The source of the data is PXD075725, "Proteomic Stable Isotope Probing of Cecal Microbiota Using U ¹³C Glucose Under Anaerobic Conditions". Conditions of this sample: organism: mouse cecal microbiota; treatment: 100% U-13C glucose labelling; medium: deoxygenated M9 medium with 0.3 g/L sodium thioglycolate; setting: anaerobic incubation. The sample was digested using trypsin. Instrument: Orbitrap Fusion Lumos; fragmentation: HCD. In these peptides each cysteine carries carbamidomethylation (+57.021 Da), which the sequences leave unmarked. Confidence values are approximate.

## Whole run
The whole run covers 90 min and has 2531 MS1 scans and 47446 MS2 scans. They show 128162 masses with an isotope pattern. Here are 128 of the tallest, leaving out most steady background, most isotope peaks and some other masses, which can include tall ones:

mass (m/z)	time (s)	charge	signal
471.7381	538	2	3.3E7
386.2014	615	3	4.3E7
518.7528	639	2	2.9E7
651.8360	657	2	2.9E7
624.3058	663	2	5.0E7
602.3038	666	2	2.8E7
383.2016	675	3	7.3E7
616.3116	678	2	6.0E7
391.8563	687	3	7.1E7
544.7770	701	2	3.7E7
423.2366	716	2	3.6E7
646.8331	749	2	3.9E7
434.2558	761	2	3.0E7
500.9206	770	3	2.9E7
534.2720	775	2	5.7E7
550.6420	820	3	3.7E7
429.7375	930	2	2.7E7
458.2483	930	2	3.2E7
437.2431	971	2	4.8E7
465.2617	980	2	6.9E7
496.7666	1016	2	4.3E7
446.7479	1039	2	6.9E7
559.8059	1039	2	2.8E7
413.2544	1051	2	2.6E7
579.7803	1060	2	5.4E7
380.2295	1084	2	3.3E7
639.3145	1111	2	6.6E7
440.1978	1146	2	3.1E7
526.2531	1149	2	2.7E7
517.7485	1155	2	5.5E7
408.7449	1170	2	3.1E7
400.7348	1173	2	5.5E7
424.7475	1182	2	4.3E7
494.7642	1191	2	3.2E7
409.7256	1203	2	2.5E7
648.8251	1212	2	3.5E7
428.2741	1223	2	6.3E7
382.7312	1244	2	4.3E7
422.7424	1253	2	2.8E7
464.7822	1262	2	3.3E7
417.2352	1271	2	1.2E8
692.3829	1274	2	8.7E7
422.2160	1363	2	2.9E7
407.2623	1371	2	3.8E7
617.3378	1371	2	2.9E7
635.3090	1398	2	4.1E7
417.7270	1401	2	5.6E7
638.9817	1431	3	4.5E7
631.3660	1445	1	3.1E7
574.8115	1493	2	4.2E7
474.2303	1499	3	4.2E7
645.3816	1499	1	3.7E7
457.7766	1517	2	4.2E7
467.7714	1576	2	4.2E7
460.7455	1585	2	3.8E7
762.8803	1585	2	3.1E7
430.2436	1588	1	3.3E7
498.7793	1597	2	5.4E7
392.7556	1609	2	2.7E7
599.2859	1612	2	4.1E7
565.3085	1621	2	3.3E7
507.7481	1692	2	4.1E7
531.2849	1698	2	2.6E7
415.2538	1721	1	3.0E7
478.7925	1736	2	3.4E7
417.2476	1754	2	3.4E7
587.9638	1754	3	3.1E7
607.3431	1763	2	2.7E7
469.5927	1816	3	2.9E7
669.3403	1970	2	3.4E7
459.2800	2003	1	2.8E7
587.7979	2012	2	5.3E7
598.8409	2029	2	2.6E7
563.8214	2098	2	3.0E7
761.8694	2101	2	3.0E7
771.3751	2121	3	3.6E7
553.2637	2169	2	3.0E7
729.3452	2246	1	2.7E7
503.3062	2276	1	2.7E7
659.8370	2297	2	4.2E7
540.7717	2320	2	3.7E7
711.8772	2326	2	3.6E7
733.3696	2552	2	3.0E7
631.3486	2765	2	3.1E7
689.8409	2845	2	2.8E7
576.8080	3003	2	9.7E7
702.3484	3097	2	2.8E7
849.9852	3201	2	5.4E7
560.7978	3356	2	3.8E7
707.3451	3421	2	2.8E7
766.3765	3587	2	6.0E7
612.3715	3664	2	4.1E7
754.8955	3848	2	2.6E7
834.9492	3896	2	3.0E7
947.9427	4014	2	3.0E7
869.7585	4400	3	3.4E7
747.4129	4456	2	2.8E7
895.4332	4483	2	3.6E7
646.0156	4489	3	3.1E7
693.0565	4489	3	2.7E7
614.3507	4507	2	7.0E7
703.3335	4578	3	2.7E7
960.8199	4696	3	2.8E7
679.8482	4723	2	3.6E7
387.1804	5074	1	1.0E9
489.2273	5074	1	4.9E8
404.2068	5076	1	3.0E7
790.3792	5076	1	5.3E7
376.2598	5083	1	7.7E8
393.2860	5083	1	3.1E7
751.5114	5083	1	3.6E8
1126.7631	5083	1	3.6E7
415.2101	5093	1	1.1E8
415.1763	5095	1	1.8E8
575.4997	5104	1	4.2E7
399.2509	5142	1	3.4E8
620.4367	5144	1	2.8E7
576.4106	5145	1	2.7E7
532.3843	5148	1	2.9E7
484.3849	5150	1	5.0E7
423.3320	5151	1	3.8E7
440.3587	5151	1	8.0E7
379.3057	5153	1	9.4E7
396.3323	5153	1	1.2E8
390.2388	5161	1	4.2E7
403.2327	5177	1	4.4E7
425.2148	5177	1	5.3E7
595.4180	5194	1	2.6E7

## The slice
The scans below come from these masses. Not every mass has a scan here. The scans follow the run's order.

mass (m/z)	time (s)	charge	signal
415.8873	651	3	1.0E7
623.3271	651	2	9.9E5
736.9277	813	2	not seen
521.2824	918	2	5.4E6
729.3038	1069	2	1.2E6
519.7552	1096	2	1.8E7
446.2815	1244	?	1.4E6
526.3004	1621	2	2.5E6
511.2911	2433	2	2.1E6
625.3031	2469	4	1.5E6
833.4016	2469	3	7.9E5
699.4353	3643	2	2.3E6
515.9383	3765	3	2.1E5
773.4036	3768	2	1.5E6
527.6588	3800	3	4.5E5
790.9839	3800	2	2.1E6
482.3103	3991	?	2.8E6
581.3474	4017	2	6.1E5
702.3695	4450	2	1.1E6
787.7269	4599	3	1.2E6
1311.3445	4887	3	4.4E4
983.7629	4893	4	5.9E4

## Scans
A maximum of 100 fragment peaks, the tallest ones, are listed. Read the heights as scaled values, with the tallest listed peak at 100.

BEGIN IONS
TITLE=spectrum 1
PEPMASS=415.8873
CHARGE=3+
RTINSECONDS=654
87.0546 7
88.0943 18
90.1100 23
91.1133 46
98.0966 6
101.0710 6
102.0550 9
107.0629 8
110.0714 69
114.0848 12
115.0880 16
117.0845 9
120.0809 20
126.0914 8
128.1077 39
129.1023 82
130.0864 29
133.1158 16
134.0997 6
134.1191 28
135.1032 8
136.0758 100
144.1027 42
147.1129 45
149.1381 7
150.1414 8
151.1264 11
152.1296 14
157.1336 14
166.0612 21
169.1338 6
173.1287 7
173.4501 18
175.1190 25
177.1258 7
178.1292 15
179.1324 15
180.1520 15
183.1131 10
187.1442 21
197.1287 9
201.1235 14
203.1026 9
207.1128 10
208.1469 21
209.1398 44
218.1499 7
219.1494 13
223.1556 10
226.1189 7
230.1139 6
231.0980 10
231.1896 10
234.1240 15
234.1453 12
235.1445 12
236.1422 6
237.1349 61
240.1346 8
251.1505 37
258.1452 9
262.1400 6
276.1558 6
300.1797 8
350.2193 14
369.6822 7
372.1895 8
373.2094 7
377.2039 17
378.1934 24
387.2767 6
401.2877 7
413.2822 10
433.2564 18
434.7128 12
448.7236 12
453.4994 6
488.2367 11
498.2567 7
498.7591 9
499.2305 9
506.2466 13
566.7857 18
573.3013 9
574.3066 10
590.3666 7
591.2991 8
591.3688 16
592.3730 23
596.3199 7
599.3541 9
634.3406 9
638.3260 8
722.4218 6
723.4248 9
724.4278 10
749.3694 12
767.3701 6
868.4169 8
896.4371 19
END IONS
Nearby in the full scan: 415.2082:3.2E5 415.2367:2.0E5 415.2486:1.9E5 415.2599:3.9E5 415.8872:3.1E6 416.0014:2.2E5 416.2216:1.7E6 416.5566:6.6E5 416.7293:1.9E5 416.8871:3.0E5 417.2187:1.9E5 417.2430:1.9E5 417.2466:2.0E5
Suggested sequence: VHIFDKETEK 99%
Marked peaks:
- 102.0550: imm(E)
- 110.0714: imm(H)
- 120.0809: imm(F)
- 129.1023: y1-H2O+
- 130.0864: y1-NH3+
- 147.1129: y1+
- 209.1398: a2+
- 237.1349: b2+
- 258.1452: y2-H2O+
- 276.1558: y2+
- 350.2193: b3+
- 377.2039: y3+
- 448.7236: y7++
- 488.2367: y4-H2O+
- 506.2466: y4+
- 634.3406: y5+
- 749.3694: y6+
- 896.4371: y7+

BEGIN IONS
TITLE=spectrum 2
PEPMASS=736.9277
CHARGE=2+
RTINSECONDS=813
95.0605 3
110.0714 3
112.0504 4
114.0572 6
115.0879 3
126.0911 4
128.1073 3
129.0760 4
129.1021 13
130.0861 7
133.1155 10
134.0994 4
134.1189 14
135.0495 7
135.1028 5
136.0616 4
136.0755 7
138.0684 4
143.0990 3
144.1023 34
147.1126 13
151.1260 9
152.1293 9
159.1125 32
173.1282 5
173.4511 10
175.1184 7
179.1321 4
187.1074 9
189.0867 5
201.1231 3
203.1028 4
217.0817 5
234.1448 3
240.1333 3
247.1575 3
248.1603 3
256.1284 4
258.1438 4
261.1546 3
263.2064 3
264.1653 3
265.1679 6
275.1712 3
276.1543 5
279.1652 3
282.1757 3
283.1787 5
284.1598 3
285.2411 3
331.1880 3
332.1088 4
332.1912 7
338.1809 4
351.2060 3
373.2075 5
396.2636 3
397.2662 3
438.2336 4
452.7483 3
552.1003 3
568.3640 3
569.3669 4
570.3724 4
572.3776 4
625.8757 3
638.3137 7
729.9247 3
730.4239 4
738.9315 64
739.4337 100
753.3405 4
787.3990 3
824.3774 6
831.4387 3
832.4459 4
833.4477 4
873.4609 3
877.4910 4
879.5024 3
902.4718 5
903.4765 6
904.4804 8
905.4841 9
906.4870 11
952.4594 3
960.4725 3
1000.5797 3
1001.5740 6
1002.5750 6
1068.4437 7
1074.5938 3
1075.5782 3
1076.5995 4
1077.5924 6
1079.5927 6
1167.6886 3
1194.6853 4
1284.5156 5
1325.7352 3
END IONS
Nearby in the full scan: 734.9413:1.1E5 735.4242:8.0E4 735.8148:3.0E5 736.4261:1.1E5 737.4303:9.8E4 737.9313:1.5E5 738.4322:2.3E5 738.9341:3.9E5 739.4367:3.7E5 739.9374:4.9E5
Suggested sequence: no reliable match

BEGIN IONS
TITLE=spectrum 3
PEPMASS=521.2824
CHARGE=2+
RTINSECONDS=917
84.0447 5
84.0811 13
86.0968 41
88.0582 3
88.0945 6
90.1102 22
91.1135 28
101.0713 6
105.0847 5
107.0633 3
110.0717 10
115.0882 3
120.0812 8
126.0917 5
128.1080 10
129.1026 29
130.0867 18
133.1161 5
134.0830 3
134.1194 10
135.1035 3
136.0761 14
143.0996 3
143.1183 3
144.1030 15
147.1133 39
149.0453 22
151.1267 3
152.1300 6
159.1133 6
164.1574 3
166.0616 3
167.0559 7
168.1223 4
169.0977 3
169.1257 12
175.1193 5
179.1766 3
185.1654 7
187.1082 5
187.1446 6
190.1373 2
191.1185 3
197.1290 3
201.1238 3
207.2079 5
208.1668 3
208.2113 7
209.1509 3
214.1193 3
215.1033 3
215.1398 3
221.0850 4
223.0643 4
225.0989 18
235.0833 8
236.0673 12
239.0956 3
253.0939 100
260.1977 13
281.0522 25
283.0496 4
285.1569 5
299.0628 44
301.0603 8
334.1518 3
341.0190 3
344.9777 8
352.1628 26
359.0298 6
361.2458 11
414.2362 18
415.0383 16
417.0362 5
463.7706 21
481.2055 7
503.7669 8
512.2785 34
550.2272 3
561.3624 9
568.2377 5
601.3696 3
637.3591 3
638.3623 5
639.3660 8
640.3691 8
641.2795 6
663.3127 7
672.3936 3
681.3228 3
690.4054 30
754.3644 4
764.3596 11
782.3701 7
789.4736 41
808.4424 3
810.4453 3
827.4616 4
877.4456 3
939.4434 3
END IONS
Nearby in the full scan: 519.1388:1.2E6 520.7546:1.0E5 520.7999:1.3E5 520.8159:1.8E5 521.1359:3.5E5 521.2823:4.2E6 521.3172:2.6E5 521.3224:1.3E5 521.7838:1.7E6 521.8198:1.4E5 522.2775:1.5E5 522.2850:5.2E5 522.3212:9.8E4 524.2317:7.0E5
Suggested sequence: DHVESITLK 99%
Marked peaks:
- 84.0447: imm(E-H2O)
- 84.0811: imm(K-NH3)
- 86.0968: imm(L/I)
- 110.0717: imm(H)
- 129.1026: y1-H2O+
- 130.0867: y1-NH3+
- 147.1133: y1+
- 187.1446: int(IT-CO)
- 197.1290: int(IT-H2O)
- 201.1238: int(SI)
- 215.1398: int(IT)
- 225.0989: a2+
- 235.0833: b2-H2O+
- 253.0939: b2+
- 260.1977: y2+
- 334.1518: b3-H2O+
- 352.1628: b3+
- 361.2458: y3+
- 463.7706: y8++
- 481.2055: b4+
- 512.2785: parent-H2O++
- 550.2272: b5-H2O+
- 561.3624: y5+
- 568.2377: b5+
- 663.3127: b6-H2O+
- 672.3936: y6-H2O+
- 681.3228: b6+
- 690.4054: y6+
- 764.3596: b7-H2O+
- 782.3701: b7+
- 789.4736: y7+
- 877.4456: b8-H2O+

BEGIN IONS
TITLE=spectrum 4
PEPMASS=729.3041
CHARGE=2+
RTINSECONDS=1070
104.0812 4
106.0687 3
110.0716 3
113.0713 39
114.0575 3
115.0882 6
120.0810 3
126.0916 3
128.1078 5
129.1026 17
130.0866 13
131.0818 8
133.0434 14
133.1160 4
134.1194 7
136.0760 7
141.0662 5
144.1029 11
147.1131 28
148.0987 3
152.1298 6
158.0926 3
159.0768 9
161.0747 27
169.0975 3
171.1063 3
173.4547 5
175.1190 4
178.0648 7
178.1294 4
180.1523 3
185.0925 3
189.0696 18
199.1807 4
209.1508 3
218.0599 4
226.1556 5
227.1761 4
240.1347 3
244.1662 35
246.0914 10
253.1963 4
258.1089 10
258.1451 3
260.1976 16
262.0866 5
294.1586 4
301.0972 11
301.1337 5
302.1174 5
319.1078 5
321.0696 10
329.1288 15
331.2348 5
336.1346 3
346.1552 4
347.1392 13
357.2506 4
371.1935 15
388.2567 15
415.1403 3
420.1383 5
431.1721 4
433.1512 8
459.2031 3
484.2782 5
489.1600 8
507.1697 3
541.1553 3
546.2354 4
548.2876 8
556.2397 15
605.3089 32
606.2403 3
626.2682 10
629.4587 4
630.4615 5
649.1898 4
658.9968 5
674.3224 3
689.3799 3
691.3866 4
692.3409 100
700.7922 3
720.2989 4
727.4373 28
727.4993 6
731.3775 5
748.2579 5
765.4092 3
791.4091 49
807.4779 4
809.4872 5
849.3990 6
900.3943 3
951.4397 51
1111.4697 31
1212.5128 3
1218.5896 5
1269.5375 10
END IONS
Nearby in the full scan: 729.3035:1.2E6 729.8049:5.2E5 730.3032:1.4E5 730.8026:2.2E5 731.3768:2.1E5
Suggested sequence: GMGTCCVSGCGAIK 75% / something else 25%
Marked peaks:
- 129.1026: y1-H2O+
- 130.0866: y1-NH3+
- 131.0818: int(GT-CO)
- 133.0434: imm(C(cam))
- 141.0662: int(GT-H2O)
- 147.1131: y1+
- 159.0768: int(GT)
- 161.0747: a2+
- 189.0696: b2+
- 218.0599: int(GC)
- 246.0914: b3+
- 260.1976: y2+
- 262.0866: int(TC)
- 301.0972: int(GTC-H2O)
- 319.1078: int(GTC)
- 321.0696: int(CC)
- 329.1288: b4-H2O+
- 331.2348: y3+
- 347.1392: b4+
- 388.2567: y4+
- 420.1383: int(CCV)
- 489.1600: b5-H2O+
- 507.1697: b5+
- 548.2876: y5+
- 556.2397: y10++
- 605.3089: y6+
- 626.2682: y12-H2O++
- 649.1898: b6-H2O+
- 692.3409: y7+
- 700.7922: y13++
- 720.2989: parent-H2O++
- 748.2579: b7-H2O+
- 791.4091: y8+
- 951.4397: y9+
- 1111.4697: y10+
- 1212.5128: y11+
- 1269.5375: y12+

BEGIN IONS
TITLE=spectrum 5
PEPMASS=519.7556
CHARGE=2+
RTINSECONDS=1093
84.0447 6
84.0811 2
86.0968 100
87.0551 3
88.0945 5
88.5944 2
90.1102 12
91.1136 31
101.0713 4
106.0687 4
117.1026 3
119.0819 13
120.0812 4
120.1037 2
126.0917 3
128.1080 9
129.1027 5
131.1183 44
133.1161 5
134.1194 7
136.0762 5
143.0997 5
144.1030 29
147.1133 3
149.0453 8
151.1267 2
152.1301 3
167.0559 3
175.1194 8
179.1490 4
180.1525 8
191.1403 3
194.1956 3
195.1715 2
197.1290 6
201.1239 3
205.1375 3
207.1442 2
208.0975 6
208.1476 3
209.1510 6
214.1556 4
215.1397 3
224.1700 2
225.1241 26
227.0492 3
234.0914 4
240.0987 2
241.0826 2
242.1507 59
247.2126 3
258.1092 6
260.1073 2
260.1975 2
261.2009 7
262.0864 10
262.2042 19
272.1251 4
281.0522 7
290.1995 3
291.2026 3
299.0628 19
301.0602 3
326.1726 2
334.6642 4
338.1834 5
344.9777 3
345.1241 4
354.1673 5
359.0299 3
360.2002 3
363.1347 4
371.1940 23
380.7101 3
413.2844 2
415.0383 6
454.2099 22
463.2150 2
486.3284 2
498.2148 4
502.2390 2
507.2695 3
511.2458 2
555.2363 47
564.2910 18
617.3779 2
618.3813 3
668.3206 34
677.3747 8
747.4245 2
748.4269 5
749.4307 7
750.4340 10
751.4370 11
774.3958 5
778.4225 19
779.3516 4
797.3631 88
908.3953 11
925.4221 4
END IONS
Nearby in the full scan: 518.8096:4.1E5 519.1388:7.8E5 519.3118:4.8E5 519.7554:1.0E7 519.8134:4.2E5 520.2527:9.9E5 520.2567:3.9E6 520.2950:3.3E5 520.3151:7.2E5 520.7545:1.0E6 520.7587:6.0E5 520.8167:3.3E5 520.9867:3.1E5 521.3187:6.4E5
Suggested sequence: LQEIGCYR 99%
Marked peaks:
- 84.0447: imm(E-H2O)
- 86.0968: imm(L/I)
- 101.0713: imm(Q)
- 136.0762: imm(Y)
- 175.1194: y1+
- 214.1556: a2+
- 225.1241: b2-NH3+
- 240.0987: int(QE-H2O)
- 242.1507: b2+
- 258.1092: int(QE)
- 334.6642: y5++
- 338.1834: y2+
- 354.1673: b3-NH3+
- 371.1940: b3+
- 454.2099: y7-H2O++
- 463.2150: y7++
- 498.2148: y3+
- 511.2458: parent-NH3++
- 555.2363: y4+
- 668.3206: y5+
- 779.3516: y6-H2O+
- 797.3631: y6+
- 908.3953: y7-NH3+
- 925.4221: y7+

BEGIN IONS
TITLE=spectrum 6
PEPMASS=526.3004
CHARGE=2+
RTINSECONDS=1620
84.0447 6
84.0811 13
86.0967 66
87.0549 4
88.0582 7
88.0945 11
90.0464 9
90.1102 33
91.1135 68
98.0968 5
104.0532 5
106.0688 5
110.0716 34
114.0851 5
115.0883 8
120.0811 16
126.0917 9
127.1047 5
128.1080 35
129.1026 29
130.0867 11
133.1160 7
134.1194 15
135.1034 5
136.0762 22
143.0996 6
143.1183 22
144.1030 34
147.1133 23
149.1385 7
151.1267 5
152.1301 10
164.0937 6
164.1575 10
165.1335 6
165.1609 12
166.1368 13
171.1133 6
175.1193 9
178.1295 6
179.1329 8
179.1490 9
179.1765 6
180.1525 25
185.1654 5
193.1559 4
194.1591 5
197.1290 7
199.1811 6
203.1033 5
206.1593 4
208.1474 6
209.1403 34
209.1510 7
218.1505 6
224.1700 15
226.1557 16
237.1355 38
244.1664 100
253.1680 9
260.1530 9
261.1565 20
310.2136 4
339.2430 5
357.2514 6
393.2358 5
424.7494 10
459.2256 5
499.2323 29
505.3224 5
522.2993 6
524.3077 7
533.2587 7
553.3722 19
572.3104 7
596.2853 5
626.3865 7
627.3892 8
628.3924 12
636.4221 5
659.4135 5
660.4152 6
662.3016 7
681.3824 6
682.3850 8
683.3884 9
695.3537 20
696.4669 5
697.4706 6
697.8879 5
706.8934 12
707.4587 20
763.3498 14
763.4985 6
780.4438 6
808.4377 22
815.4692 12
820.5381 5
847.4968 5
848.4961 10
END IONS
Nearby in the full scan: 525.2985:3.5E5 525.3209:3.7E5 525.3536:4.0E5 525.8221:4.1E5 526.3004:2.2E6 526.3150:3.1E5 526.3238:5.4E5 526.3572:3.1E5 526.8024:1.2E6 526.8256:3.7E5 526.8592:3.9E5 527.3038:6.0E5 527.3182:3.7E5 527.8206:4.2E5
Suggested sequence: HVFDPVIPK 99%
Marked peaks:
- 84.0811: imm(K-NH3)
- 86.0967: imm(L/I)
- 110.0716: imm(H)
- 120.0811: imm(F)
- 129.1026: y1-H2O+
- 130.0867: y1-NH3+
- 147.1133: y1+
- 209.1403: a2+
- 226.1557: y2-H2O+
- 237.1355: b2+
- 244.1664: y2+
- 310.2136: int(PVI)
- 339.2430: y3-H2O+
- 357.2514: y3+
- 459.2256: int(VFDP)
- 499.2323: b4+
- 553.3722: y5+
- 596.2853: b5+
- 695.3537: b6+
- 780.4438: a7+
- 808.4377: b7+
- 815.4692: y7+

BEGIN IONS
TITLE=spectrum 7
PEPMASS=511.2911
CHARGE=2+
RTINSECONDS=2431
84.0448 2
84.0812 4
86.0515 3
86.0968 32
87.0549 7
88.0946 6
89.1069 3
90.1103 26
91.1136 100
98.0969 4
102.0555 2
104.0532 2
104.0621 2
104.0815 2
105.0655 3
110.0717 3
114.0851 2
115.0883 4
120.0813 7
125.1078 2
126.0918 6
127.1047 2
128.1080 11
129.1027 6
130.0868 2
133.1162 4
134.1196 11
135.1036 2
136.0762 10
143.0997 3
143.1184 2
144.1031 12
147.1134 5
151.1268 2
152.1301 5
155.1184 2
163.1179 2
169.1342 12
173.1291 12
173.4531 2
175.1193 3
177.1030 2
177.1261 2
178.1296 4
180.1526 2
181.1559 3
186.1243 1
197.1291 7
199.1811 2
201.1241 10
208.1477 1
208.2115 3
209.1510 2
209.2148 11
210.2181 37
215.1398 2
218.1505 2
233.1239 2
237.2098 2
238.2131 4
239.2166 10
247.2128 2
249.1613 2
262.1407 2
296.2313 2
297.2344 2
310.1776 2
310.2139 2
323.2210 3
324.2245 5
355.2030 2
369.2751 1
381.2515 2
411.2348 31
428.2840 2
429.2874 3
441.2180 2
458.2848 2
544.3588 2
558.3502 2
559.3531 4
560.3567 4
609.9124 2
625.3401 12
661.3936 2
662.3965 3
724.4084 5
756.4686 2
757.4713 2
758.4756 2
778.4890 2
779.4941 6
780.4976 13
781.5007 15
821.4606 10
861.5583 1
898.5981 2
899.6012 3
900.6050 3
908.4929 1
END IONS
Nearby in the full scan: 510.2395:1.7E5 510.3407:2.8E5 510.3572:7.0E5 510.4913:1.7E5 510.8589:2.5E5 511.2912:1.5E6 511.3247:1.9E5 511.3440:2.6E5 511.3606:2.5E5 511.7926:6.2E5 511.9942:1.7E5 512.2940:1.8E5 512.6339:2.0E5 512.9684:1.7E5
Suggested sequence: LSPVLAMYK 99%
Marked peaks:
- 84.0812: imm(K-NH3)
- 86.0968: imm(L/I)
- 104.0532: imm(M)
- 129.1027: y1-H2O+
- 130.0868: y1-NH3+
- 136.0762: imm(Y)
- 147.1134: y1+
- 173.1291: a2+
- 201.1241: b2+
- 310.1776: y2+
- 310.2139: int(PVL)
- 381.2515: int(PVLA)
- 411.2348: y7++
- 441.2180: y3+
- 625.3401: y5+
- 724.4084: y6+
- 821.4606: y7+
- 908.4929: y8+

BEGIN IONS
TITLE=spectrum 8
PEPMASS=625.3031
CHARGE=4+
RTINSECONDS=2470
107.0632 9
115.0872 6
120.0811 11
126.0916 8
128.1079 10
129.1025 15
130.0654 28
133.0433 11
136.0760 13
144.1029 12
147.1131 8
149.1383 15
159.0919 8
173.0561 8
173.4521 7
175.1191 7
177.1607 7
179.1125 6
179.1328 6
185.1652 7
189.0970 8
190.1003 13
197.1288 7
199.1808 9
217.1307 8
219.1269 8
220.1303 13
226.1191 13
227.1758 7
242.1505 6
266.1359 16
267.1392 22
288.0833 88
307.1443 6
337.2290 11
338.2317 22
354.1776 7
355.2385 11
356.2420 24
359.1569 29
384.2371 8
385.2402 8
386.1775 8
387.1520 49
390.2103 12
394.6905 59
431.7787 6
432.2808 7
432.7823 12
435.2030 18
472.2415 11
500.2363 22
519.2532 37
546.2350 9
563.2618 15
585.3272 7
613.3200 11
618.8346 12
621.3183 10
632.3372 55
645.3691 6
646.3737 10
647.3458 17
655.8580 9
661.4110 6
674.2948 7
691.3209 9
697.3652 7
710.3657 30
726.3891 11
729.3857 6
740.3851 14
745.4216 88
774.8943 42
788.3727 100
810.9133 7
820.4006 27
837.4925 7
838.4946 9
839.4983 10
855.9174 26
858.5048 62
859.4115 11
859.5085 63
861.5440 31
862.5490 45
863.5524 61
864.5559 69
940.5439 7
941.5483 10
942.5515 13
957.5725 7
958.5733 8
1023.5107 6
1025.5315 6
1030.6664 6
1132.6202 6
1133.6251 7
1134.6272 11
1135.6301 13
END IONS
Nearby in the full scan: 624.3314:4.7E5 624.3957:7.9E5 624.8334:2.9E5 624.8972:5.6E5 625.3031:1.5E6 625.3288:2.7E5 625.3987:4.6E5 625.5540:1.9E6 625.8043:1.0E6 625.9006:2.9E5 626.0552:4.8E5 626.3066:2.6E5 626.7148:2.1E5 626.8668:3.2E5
Suggested sequence: EVKDISGLTHGVGWCAPQQGACK 99%
Marked peaks:
- 129.1025: y1-H2O+
- 133.0433: imm(C(cam))
- 147.1131: y1+
- 159.0919: imm(W)
- 179.1125: b3++
- 307.1443: y2+
- 354.1776: int(PQQ)
- 386.1775: y7-NH3++
- 394.6905: y7++
- 435.2030: y4+
- 472.2415: b4+
- 546.2350: y5-NH3+
- 563.2618: y5+
- 585.3272: b5+
- 618.8346: b12++
- 647.3458: b13++
- 674.2948: y6-NH3+
- 691.3209: y6+
- 729.3857: b7+
- 740.3851: b14++
- 788.3727: y7+
- 820.4006: b15++
- 855.9174: b16++
- 859.4115: y8+

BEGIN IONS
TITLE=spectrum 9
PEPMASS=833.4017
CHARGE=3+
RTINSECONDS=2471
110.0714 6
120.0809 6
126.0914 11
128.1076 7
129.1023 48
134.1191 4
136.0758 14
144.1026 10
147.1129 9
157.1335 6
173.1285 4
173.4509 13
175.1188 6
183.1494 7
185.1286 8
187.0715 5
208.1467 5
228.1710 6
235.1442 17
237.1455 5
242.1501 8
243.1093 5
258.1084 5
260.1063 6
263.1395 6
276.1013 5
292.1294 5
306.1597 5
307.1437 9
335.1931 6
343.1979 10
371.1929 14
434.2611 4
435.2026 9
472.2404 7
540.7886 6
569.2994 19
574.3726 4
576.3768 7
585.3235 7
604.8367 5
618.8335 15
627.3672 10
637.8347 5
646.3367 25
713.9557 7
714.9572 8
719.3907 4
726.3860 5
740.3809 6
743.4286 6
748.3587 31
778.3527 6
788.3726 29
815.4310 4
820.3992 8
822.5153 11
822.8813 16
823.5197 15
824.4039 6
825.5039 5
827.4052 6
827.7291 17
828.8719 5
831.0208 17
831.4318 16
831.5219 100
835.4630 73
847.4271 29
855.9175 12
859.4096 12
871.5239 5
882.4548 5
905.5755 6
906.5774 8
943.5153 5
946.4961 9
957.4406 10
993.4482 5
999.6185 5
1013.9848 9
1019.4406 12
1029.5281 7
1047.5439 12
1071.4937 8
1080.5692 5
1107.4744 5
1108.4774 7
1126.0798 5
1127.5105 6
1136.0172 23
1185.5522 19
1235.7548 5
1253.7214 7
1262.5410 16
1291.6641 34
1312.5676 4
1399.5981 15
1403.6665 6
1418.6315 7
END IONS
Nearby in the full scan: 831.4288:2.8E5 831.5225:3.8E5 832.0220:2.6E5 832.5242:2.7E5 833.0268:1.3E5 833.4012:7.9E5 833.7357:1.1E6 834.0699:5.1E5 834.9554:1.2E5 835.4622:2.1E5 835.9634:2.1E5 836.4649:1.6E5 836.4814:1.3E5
The same neutral mass as scan 8, in a different charge state and at about the same time. The peaks in common include that scan's b14++, b15++, b16++, y1+, y2+, y4+, y7+ and y8+.
Suggested sequence: EVKDISGLTHGVGWCAPQQGACK 99%
Marked peaks:
- 110.0714: imm(H)
- 129.1023: y1-H2O+
- 147.1129: y1+
- 307.1437: y2+
- 343.1979: int(VKD)
- 435.2026: y4+
- 472.2404: b4+
- 540.7886: b10++
- 569.2994: b11++
- 585.3235: b5+
- 618.8335: b12++
- 740.3809: b14++
- 778.3527: y14++
- 788.3726: y7+
- 820.3992: b15++
- 827.4052: parent-H2O+++
- 827.7291: parent-NH3+++
- 828.8719: y15++
- 855.9175: b16++
- 859.4096: y8+
- 943.5153: b9+
- 957.4406: y18++
- 1013.9848: y19++
- 1019.4406: y9+
- 1071.4937: y20++
- 1080.5692: b10+
- 1262.5410: y11+
- 1418.6315: y13+

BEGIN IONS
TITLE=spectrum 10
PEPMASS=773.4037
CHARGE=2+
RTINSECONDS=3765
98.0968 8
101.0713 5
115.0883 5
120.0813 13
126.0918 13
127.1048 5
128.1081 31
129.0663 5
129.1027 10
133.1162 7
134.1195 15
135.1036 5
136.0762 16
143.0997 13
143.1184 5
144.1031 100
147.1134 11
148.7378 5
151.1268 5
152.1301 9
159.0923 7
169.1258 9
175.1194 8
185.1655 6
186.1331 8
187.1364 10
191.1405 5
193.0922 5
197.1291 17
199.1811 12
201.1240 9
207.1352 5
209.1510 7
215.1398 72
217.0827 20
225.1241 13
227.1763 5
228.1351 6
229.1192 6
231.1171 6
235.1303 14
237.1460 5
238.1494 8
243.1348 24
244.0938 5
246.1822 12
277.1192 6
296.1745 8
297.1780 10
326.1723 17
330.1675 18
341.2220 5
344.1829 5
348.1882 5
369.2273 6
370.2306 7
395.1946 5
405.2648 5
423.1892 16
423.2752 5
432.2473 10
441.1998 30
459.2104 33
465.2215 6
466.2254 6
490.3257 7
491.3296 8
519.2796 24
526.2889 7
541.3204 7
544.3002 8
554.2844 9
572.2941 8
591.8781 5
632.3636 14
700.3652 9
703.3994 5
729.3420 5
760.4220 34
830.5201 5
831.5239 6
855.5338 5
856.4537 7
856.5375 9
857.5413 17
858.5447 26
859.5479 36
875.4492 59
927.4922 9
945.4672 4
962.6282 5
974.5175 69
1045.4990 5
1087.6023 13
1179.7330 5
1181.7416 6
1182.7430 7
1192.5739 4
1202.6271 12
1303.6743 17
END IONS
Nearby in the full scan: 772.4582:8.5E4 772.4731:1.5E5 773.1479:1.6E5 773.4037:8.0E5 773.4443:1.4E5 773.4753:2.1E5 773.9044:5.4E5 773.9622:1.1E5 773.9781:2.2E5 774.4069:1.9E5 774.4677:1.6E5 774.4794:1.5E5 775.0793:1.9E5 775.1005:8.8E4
Suggested sequence: EITDIVDGAISGEVK 99%
Marked peaks:
- 101.0713: int(GA-CO)
- 129.0663: int(GA)
- 129.1027: y1-H2O+
- 147.1134: y1+
- 201.1240: int(IS)
- 215.1398: a2+
- 217.0827: int(TD)
- 225.1241: b2-H2O+
- 229.1192: int(DI)
- 243.1348: b2+
- 244.0938: int(DGA)
- 246.1822: y2+
- 326.1723: b3-H2O+
- 330.1675: int(ITD)
- 344.1829: b3+
- 432.2473: y4+
- 441.1998: b4-H2O+
- 459.2104: b4+
- 519.2796: y5+
- 544.3002: y11++
- 554.2844: b5-H2O+
- 572.2941: b5+
- 632.3636: y6+
- 700.3652: y14-NH3++
- 703.3994: y7+
- 760.4220: y8+
- 875.4492: y9+
- 974.5175: y10+
- 1087.6023: y11+
- 1202.6271: y12+
- 1303.6743: y13+

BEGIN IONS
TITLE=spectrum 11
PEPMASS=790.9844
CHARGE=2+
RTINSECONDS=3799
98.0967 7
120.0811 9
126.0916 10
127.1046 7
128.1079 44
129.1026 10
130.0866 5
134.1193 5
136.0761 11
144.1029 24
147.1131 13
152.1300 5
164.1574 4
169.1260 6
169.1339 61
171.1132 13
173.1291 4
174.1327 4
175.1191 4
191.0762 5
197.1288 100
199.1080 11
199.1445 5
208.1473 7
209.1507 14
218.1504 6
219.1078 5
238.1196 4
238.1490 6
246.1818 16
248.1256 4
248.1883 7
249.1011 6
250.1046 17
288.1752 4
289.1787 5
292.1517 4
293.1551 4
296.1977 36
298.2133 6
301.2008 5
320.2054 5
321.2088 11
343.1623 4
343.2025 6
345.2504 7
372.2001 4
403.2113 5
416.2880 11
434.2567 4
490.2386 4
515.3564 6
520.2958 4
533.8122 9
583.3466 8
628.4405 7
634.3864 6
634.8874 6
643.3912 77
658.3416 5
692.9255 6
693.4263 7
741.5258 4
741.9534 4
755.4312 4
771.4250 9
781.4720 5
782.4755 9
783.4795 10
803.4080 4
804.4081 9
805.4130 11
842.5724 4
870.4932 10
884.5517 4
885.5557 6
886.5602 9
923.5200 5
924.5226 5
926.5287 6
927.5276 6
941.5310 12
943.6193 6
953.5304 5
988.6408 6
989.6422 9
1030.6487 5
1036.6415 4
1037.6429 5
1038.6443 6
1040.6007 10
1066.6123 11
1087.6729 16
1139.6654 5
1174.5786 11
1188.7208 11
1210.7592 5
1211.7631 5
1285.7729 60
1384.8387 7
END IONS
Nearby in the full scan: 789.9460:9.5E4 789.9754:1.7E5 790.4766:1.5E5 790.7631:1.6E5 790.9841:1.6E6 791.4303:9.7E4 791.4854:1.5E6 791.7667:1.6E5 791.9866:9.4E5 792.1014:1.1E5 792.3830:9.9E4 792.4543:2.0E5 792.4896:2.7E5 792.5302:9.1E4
Suggested sequence: VPVPTGSTTILVAVVK 99%
Marked peaks:
- 129.1026: y1-H2O+
- 130.0866: y1-NH3+
- 147.1131: y1+
- 169.1339: a2+
- 171.1132: int(VA)
- 197.1288: b2+
- 199.1080: int(PT)
- 199.1445: int(VV)
- 246.1818: y2+
- 296.1977: b3+
- 343.1623: int(PTGS)
- 345.2504: y3+
- 416.2880: y4+
- 515.3564: y5+
- 628.4405: y6+
- 634.3864: y13-H2O++
- 634.8874: y13-H2O++ isotope
- 643.3912: y13++
- 692.9255: y14++
- 693.4263: y14++ isotope
- 741.5258: y7+
- 782.4755: parent-NH3++
- 842.5724: y8+
- 943.6193: y9+
- 953.5304: b10+
- 1030.6487: y10+
- 1066.6123: b11+
- 1087.6729: y11+
- 1188.7208: y12+
- 1285.7729: y13+
- 1384.8387: y14+

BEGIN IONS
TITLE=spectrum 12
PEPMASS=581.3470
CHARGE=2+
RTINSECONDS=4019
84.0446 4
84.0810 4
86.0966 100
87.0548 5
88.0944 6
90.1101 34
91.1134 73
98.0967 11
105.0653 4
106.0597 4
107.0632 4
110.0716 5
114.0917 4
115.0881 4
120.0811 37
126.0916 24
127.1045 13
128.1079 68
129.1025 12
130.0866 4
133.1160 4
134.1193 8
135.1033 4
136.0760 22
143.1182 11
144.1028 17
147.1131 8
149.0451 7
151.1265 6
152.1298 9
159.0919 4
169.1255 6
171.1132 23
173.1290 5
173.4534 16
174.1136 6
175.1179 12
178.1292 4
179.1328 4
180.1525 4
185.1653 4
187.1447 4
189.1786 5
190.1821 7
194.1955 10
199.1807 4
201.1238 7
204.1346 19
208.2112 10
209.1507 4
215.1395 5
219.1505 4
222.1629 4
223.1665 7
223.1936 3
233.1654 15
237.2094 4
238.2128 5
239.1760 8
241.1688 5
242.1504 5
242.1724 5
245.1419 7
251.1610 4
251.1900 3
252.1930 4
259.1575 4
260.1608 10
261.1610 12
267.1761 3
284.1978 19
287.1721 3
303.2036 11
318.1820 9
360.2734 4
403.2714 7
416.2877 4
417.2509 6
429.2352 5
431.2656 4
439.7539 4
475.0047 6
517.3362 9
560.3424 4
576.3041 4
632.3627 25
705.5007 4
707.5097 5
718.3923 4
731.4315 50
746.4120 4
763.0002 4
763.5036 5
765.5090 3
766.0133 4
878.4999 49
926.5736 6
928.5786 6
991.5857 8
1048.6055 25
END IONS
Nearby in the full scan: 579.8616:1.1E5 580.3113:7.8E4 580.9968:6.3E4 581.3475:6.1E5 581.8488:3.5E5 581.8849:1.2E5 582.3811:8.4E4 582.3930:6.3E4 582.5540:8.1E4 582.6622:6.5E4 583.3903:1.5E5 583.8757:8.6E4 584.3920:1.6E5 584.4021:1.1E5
Suggested sequence: IGLFVDTLVGK 99%
Marked peaks:
- 84.0810: imm(K-NH3)
- 86.0966: imm(L/I)
- 120.0811: imm(F)
- 129.1025: y1-H2O+
- 130.0866: y1-NH3+
- 143.1182: a2+
- 147.1131: y1+
- 171.1132: b2+
- 204.1346: y2+
- 284.1978: b3+
- 303.2036: y3+
- 318.1820: int(GLF)
- 403.2714: a4+
- 416.2877: y4+
- 417.2509: int(GLFV)
- 429.2352: int(VDTL)
- 431.2656: b4+
- 439.7539: y8++
- 517.3362: y5+
- 632.3627: y6+
- 731.4315: y7+
- 746.4120: b7+
- 878.4999: y8+
- 991.5857: y9+
- 1048.6055: y10+

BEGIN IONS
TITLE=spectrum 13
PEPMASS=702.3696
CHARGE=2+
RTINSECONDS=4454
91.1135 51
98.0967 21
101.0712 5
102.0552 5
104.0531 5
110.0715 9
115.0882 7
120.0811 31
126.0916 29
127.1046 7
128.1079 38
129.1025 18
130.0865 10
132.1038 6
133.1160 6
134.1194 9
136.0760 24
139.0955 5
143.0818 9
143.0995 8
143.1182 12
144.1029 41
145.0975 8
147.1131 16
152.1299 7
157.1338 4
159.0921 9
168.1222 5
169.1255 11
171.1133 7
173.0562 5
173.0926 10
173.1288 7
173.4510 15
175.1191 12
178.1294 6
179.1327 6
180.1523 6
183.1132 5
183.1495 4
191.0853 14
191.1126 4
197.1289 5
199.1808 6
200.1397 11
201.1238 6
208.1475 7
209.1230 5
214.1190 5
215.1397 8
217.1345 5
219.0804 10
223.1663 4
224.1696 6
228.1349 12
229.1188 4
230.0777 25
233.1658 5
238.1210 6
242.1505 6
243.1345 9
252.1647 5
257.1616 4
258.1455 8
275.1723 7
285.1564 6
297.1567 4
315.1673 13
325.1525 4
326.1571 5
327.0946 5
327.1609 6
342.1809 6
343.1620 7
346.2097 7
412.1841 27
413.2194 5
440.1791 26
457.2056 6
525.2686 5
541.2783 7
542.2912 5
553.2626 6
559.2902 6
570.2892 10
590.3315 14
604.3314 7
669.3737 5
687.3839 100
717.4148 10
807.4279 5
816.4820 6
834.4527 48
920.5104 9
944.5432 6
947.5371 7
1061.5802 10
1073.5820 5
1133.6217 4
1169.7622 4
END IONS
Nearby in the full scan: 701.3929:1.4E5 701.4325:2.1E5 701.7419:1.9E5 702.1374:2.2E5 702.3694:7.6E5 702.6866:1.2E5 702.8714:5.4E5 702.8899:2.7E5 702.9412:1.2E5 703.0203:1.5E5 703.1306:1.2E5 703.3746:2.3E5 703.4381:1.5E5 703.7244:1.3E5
Suggested sequence: N(deam)GGLNIFPPFAQK 98%
Marked peaks:
- 101.0712: imm(Q)
- 120.0811: imm(F)
- 129.1025: y1-H2O+
- 130.0865: y1-NH3+
- 147.1131: y1+
- 173.0562: b2+
- 228.1349: int(GGL)
- 230.0777: b3+
- 257.1616: y2-H2O+
- 258.1455: y2-NH3+
- 275.1723: y2+
- 285.1564: int(GLN)
- 315.1673: a4+
- 325.1525: b4-H2O+
- 342.1809: int(FPP)
- 343.1620: b4+
- 346.2097: y3+
- 413.2194: int(PPFA)
- 440.1791: b5-NH3+
- 457.2056: b5+
- 541.2783: int(PPFAQ)
- 542.2912: a6+
- 553.2626: b6-NH3+
- 570.2892: b6+
- 590.3315: y5+
- 687.3839: y6+
- 834.4527: y7+
- 947.5371: y8+
- 1061.5802: y9+

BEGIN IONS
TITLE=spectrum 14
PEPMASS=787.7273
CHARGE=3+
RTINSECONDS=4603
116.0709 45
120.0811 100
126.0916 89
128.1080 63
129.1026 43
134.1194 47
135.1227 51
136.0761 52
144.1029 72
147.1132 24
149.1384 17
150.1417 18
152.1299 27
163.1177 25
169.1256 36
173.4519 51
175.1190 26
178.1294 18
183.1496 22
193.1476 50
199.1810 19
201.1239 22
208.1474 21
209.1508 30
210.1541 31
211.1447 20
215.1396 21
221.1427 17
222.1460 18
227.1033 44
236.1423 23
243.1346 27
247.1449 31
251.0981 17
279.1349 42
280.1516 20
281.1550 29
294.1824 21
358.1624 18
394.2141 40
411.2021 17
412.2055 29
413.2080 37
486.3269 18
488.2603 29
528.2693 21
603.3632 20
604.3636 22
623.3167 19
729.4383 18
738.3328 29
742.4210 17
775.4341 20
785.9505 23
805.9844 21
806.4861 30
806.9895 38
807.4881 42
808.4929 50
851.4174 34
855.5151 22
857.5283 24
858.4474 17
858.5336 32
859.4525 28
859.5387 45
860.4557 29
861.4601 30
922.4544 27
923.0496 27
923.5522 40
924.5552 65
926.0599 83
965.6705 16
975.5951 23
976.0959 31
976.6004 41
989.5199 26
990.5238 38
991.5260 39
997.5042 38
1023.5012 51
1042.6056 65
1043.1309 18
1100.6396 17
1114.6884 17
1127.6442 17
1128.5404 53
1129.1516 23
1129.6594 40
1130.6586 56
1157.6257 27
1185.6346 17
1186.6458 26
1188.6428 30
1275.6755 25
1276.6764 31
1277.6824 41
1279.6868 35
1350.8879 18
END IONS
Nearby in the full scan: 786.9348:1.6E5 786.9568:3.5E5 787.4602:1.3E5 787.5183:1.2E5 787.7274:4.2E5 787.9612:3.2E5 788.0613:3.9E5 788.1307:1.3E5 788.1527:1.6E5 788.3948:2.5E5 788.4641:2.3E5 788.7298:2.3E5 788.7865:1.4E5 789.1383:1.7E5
Suggested sequence: KLTYTQFDMPLTAIEDFAEK 90%
Marked peaks:
- 120.0811: imm(F)
- 129.1026: y1-H2O+
- 136.0761: imm(Y)
- 147.1132: y1+
- 163.1177: b3-H2O++
- 738.3328: y6+
- 851.4174: y7+
- 922.4544: y8+
- 997.5042: b8+
- 1023.5012: y9+
- 1128.5404: b9+

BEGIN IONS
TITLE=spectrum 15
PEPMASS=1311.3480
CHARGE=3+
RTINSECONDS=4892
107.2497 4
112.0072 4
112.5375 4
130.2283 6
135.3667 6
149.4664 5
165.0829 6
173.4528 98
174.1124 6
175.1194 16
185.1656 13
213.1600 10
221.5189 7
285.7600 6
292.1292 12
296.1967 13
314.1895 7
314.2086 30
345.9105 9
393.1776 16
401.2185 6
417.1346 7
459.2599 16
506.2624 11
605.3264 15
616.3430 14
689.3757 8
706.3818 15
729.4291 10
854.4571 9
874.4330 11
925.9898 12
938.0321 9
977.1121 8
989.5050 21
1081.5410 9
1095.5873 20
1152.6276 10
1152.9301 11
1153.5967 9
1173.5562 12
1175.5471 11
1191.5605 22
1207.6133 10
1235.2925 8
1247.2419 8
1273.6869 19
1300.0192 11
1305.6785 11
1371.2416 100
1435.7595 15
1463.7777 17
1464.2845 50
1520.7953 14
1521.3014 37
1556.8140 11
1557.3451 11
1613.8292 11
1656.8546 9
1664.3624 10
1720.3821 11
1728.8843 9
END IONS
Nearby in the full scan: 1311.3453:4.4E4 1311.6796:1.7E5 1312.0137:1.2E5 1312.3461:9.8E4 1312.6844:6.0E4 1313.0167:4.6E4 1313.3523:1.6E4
Suggested sequence: LVTYQTDANGQPVNQILVEAATDIDKELYLGAVVDR 90%
Marked peaks:
- 175.1194: y1+
- 185.1656: a2+
- 213.1600: b2+
- 292.1292: int(YQ)
- 296.1967: b3-H2O+
- 314.2086: b3+
- 393.1776: int(TYQ)
- 459.2599: b4-H2O+
- 605.3264: b5+
- 616.3430: y6+
- 689.3757: y12++
- 706.3818: b6+
- 729.4291: y7+
- 874.4330: b8-H2O+
- 989.5050: y18++
- 1095.5873: y20++
- 1173.5562: b11-H2O+
- 1191.5605: b11+
- 1305.6785: parent-NH3+++
- 1371.2416: y25++
- 1463.7777: y27++
- 1464.2845: y27++ isotope
- 1520.7953: b28++
- 1521.3014: b28++ isotope
- 1613.8292: y30++
- 1664.3624: y31++

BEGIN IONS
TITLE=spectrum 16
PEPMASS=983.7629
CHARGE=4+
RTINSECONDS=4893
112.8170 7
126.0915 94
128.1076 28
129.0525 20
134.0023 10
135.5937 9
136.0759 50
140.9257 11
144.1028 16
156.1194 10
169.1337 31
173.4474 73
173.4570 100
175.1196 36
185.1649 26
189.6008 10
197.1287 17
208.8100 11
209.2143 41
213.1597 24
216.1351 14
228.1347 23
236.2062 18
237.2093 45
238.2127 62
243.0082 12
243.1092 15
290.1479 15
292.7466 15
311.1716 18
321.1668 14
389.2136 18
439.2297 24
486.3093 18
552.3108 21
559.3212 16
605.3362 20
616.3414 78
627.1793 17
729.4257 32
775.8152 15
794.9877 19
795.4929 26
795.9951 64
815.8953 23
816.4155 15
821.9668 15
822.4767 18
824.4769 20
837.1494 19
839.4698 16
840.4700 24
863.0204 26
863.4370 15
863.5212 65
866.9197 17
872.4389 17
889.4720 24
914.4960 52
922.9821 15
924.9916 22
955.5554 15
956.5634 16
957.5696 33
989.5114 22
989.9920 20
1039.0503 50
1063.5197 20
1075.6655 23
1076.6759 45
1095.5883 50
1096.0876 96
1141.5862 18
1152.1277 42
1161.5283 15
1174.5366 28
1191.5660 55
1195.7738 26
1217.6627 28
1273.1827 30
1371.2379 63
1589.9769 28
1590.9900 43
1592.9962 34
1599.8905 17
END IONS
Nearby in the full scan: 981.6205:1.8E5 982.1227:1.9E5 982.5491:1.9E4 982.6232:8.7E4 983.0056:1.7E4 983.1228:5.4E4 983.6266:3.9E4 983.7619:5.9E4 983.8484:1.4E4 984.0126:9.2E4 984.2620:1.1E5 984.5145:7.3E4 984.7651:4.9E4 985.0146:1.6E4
The same neutral mass as scan 15, in a different charge state and at about the same time. Recurring here: scan 15's b5+, b11+, y1+, y6+, y7+, y18++, y20++ and y25++.
Suggested sequence: LVTYQTDANGQPVNQILVEAATDIDKELYLGAVVDR 90%
Marked peaks:
- 136.0759: imm(Y)
- 175.1196: y1+
- 185.1649: a2+
- 213.1597: b2+
- 228.1347: int(GAV)
- 243.1092: int(ANG)
- 290.1479: y2+
- 311.1716: int(PVN)
- 389.2136: y3+
- 439.2297: int(QPVN)
- 552.3108: int(PVNQI)
- 559.3212: y5+
- 605.3362: b5+
- 616.3414: y6+
- 729.4257: y7+
- 889.4720: y16++
- 914.4960: y25+++
- 924.9916: y17++
- 989.5114: y18++
- 1039.0503: y19++
- 1063.5197: b10+
- 1095.5883: y20++
- 1096.0876: y20++ isotope
- 1152.1277: y21++
- 1174.5366: b11-NH3+
- 1191.5660: b11+
- 1273.1827: y23++
- 1371.2379: y25++

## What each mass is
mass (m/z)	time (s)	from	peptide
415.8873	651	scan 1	VHIFDKETEK
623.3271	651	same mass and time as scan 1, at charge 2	VHIFDKETEK
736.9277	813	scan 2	not assigned
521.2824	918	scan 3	DHVESITLK
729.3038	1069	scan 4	GMGTCCVSGCGAIK (uncertain)
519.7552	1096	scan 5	LQEIGCYR
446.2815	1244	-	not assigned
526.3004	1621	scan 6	HVFDPVIPK
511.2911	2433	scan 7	LSPVLAMYK
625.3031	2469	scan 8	EVKDISGLTHGVGWCAPQQGACK
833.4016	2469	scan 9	EVKDISGLTHGVGWCAPQQGACK
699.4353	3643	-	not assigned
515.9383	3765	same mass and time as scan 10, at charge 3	EITDIVDGAISGEVK
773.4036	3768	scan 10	EITDIVDGAISGEVK
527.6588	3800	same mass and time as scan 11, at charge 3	VPVPTGSTTILVAVVK
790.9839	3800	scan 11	VPVPTGSTTILVAVVK
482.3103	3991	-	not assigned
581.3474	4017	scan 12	IGLFVDTLVGK
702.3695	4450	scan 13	N(deam)GGLNIFPPFAQK
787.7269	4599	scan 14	KLTYTQFDMPLTAIEDFAEK
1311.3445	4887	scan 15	LVTYQTDANGQPVNQILVEAATDIDKELYLGAVVDR
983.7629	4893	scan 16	LVTYQTDANGQPVNQILVEAATDIDKELYLGAVVDR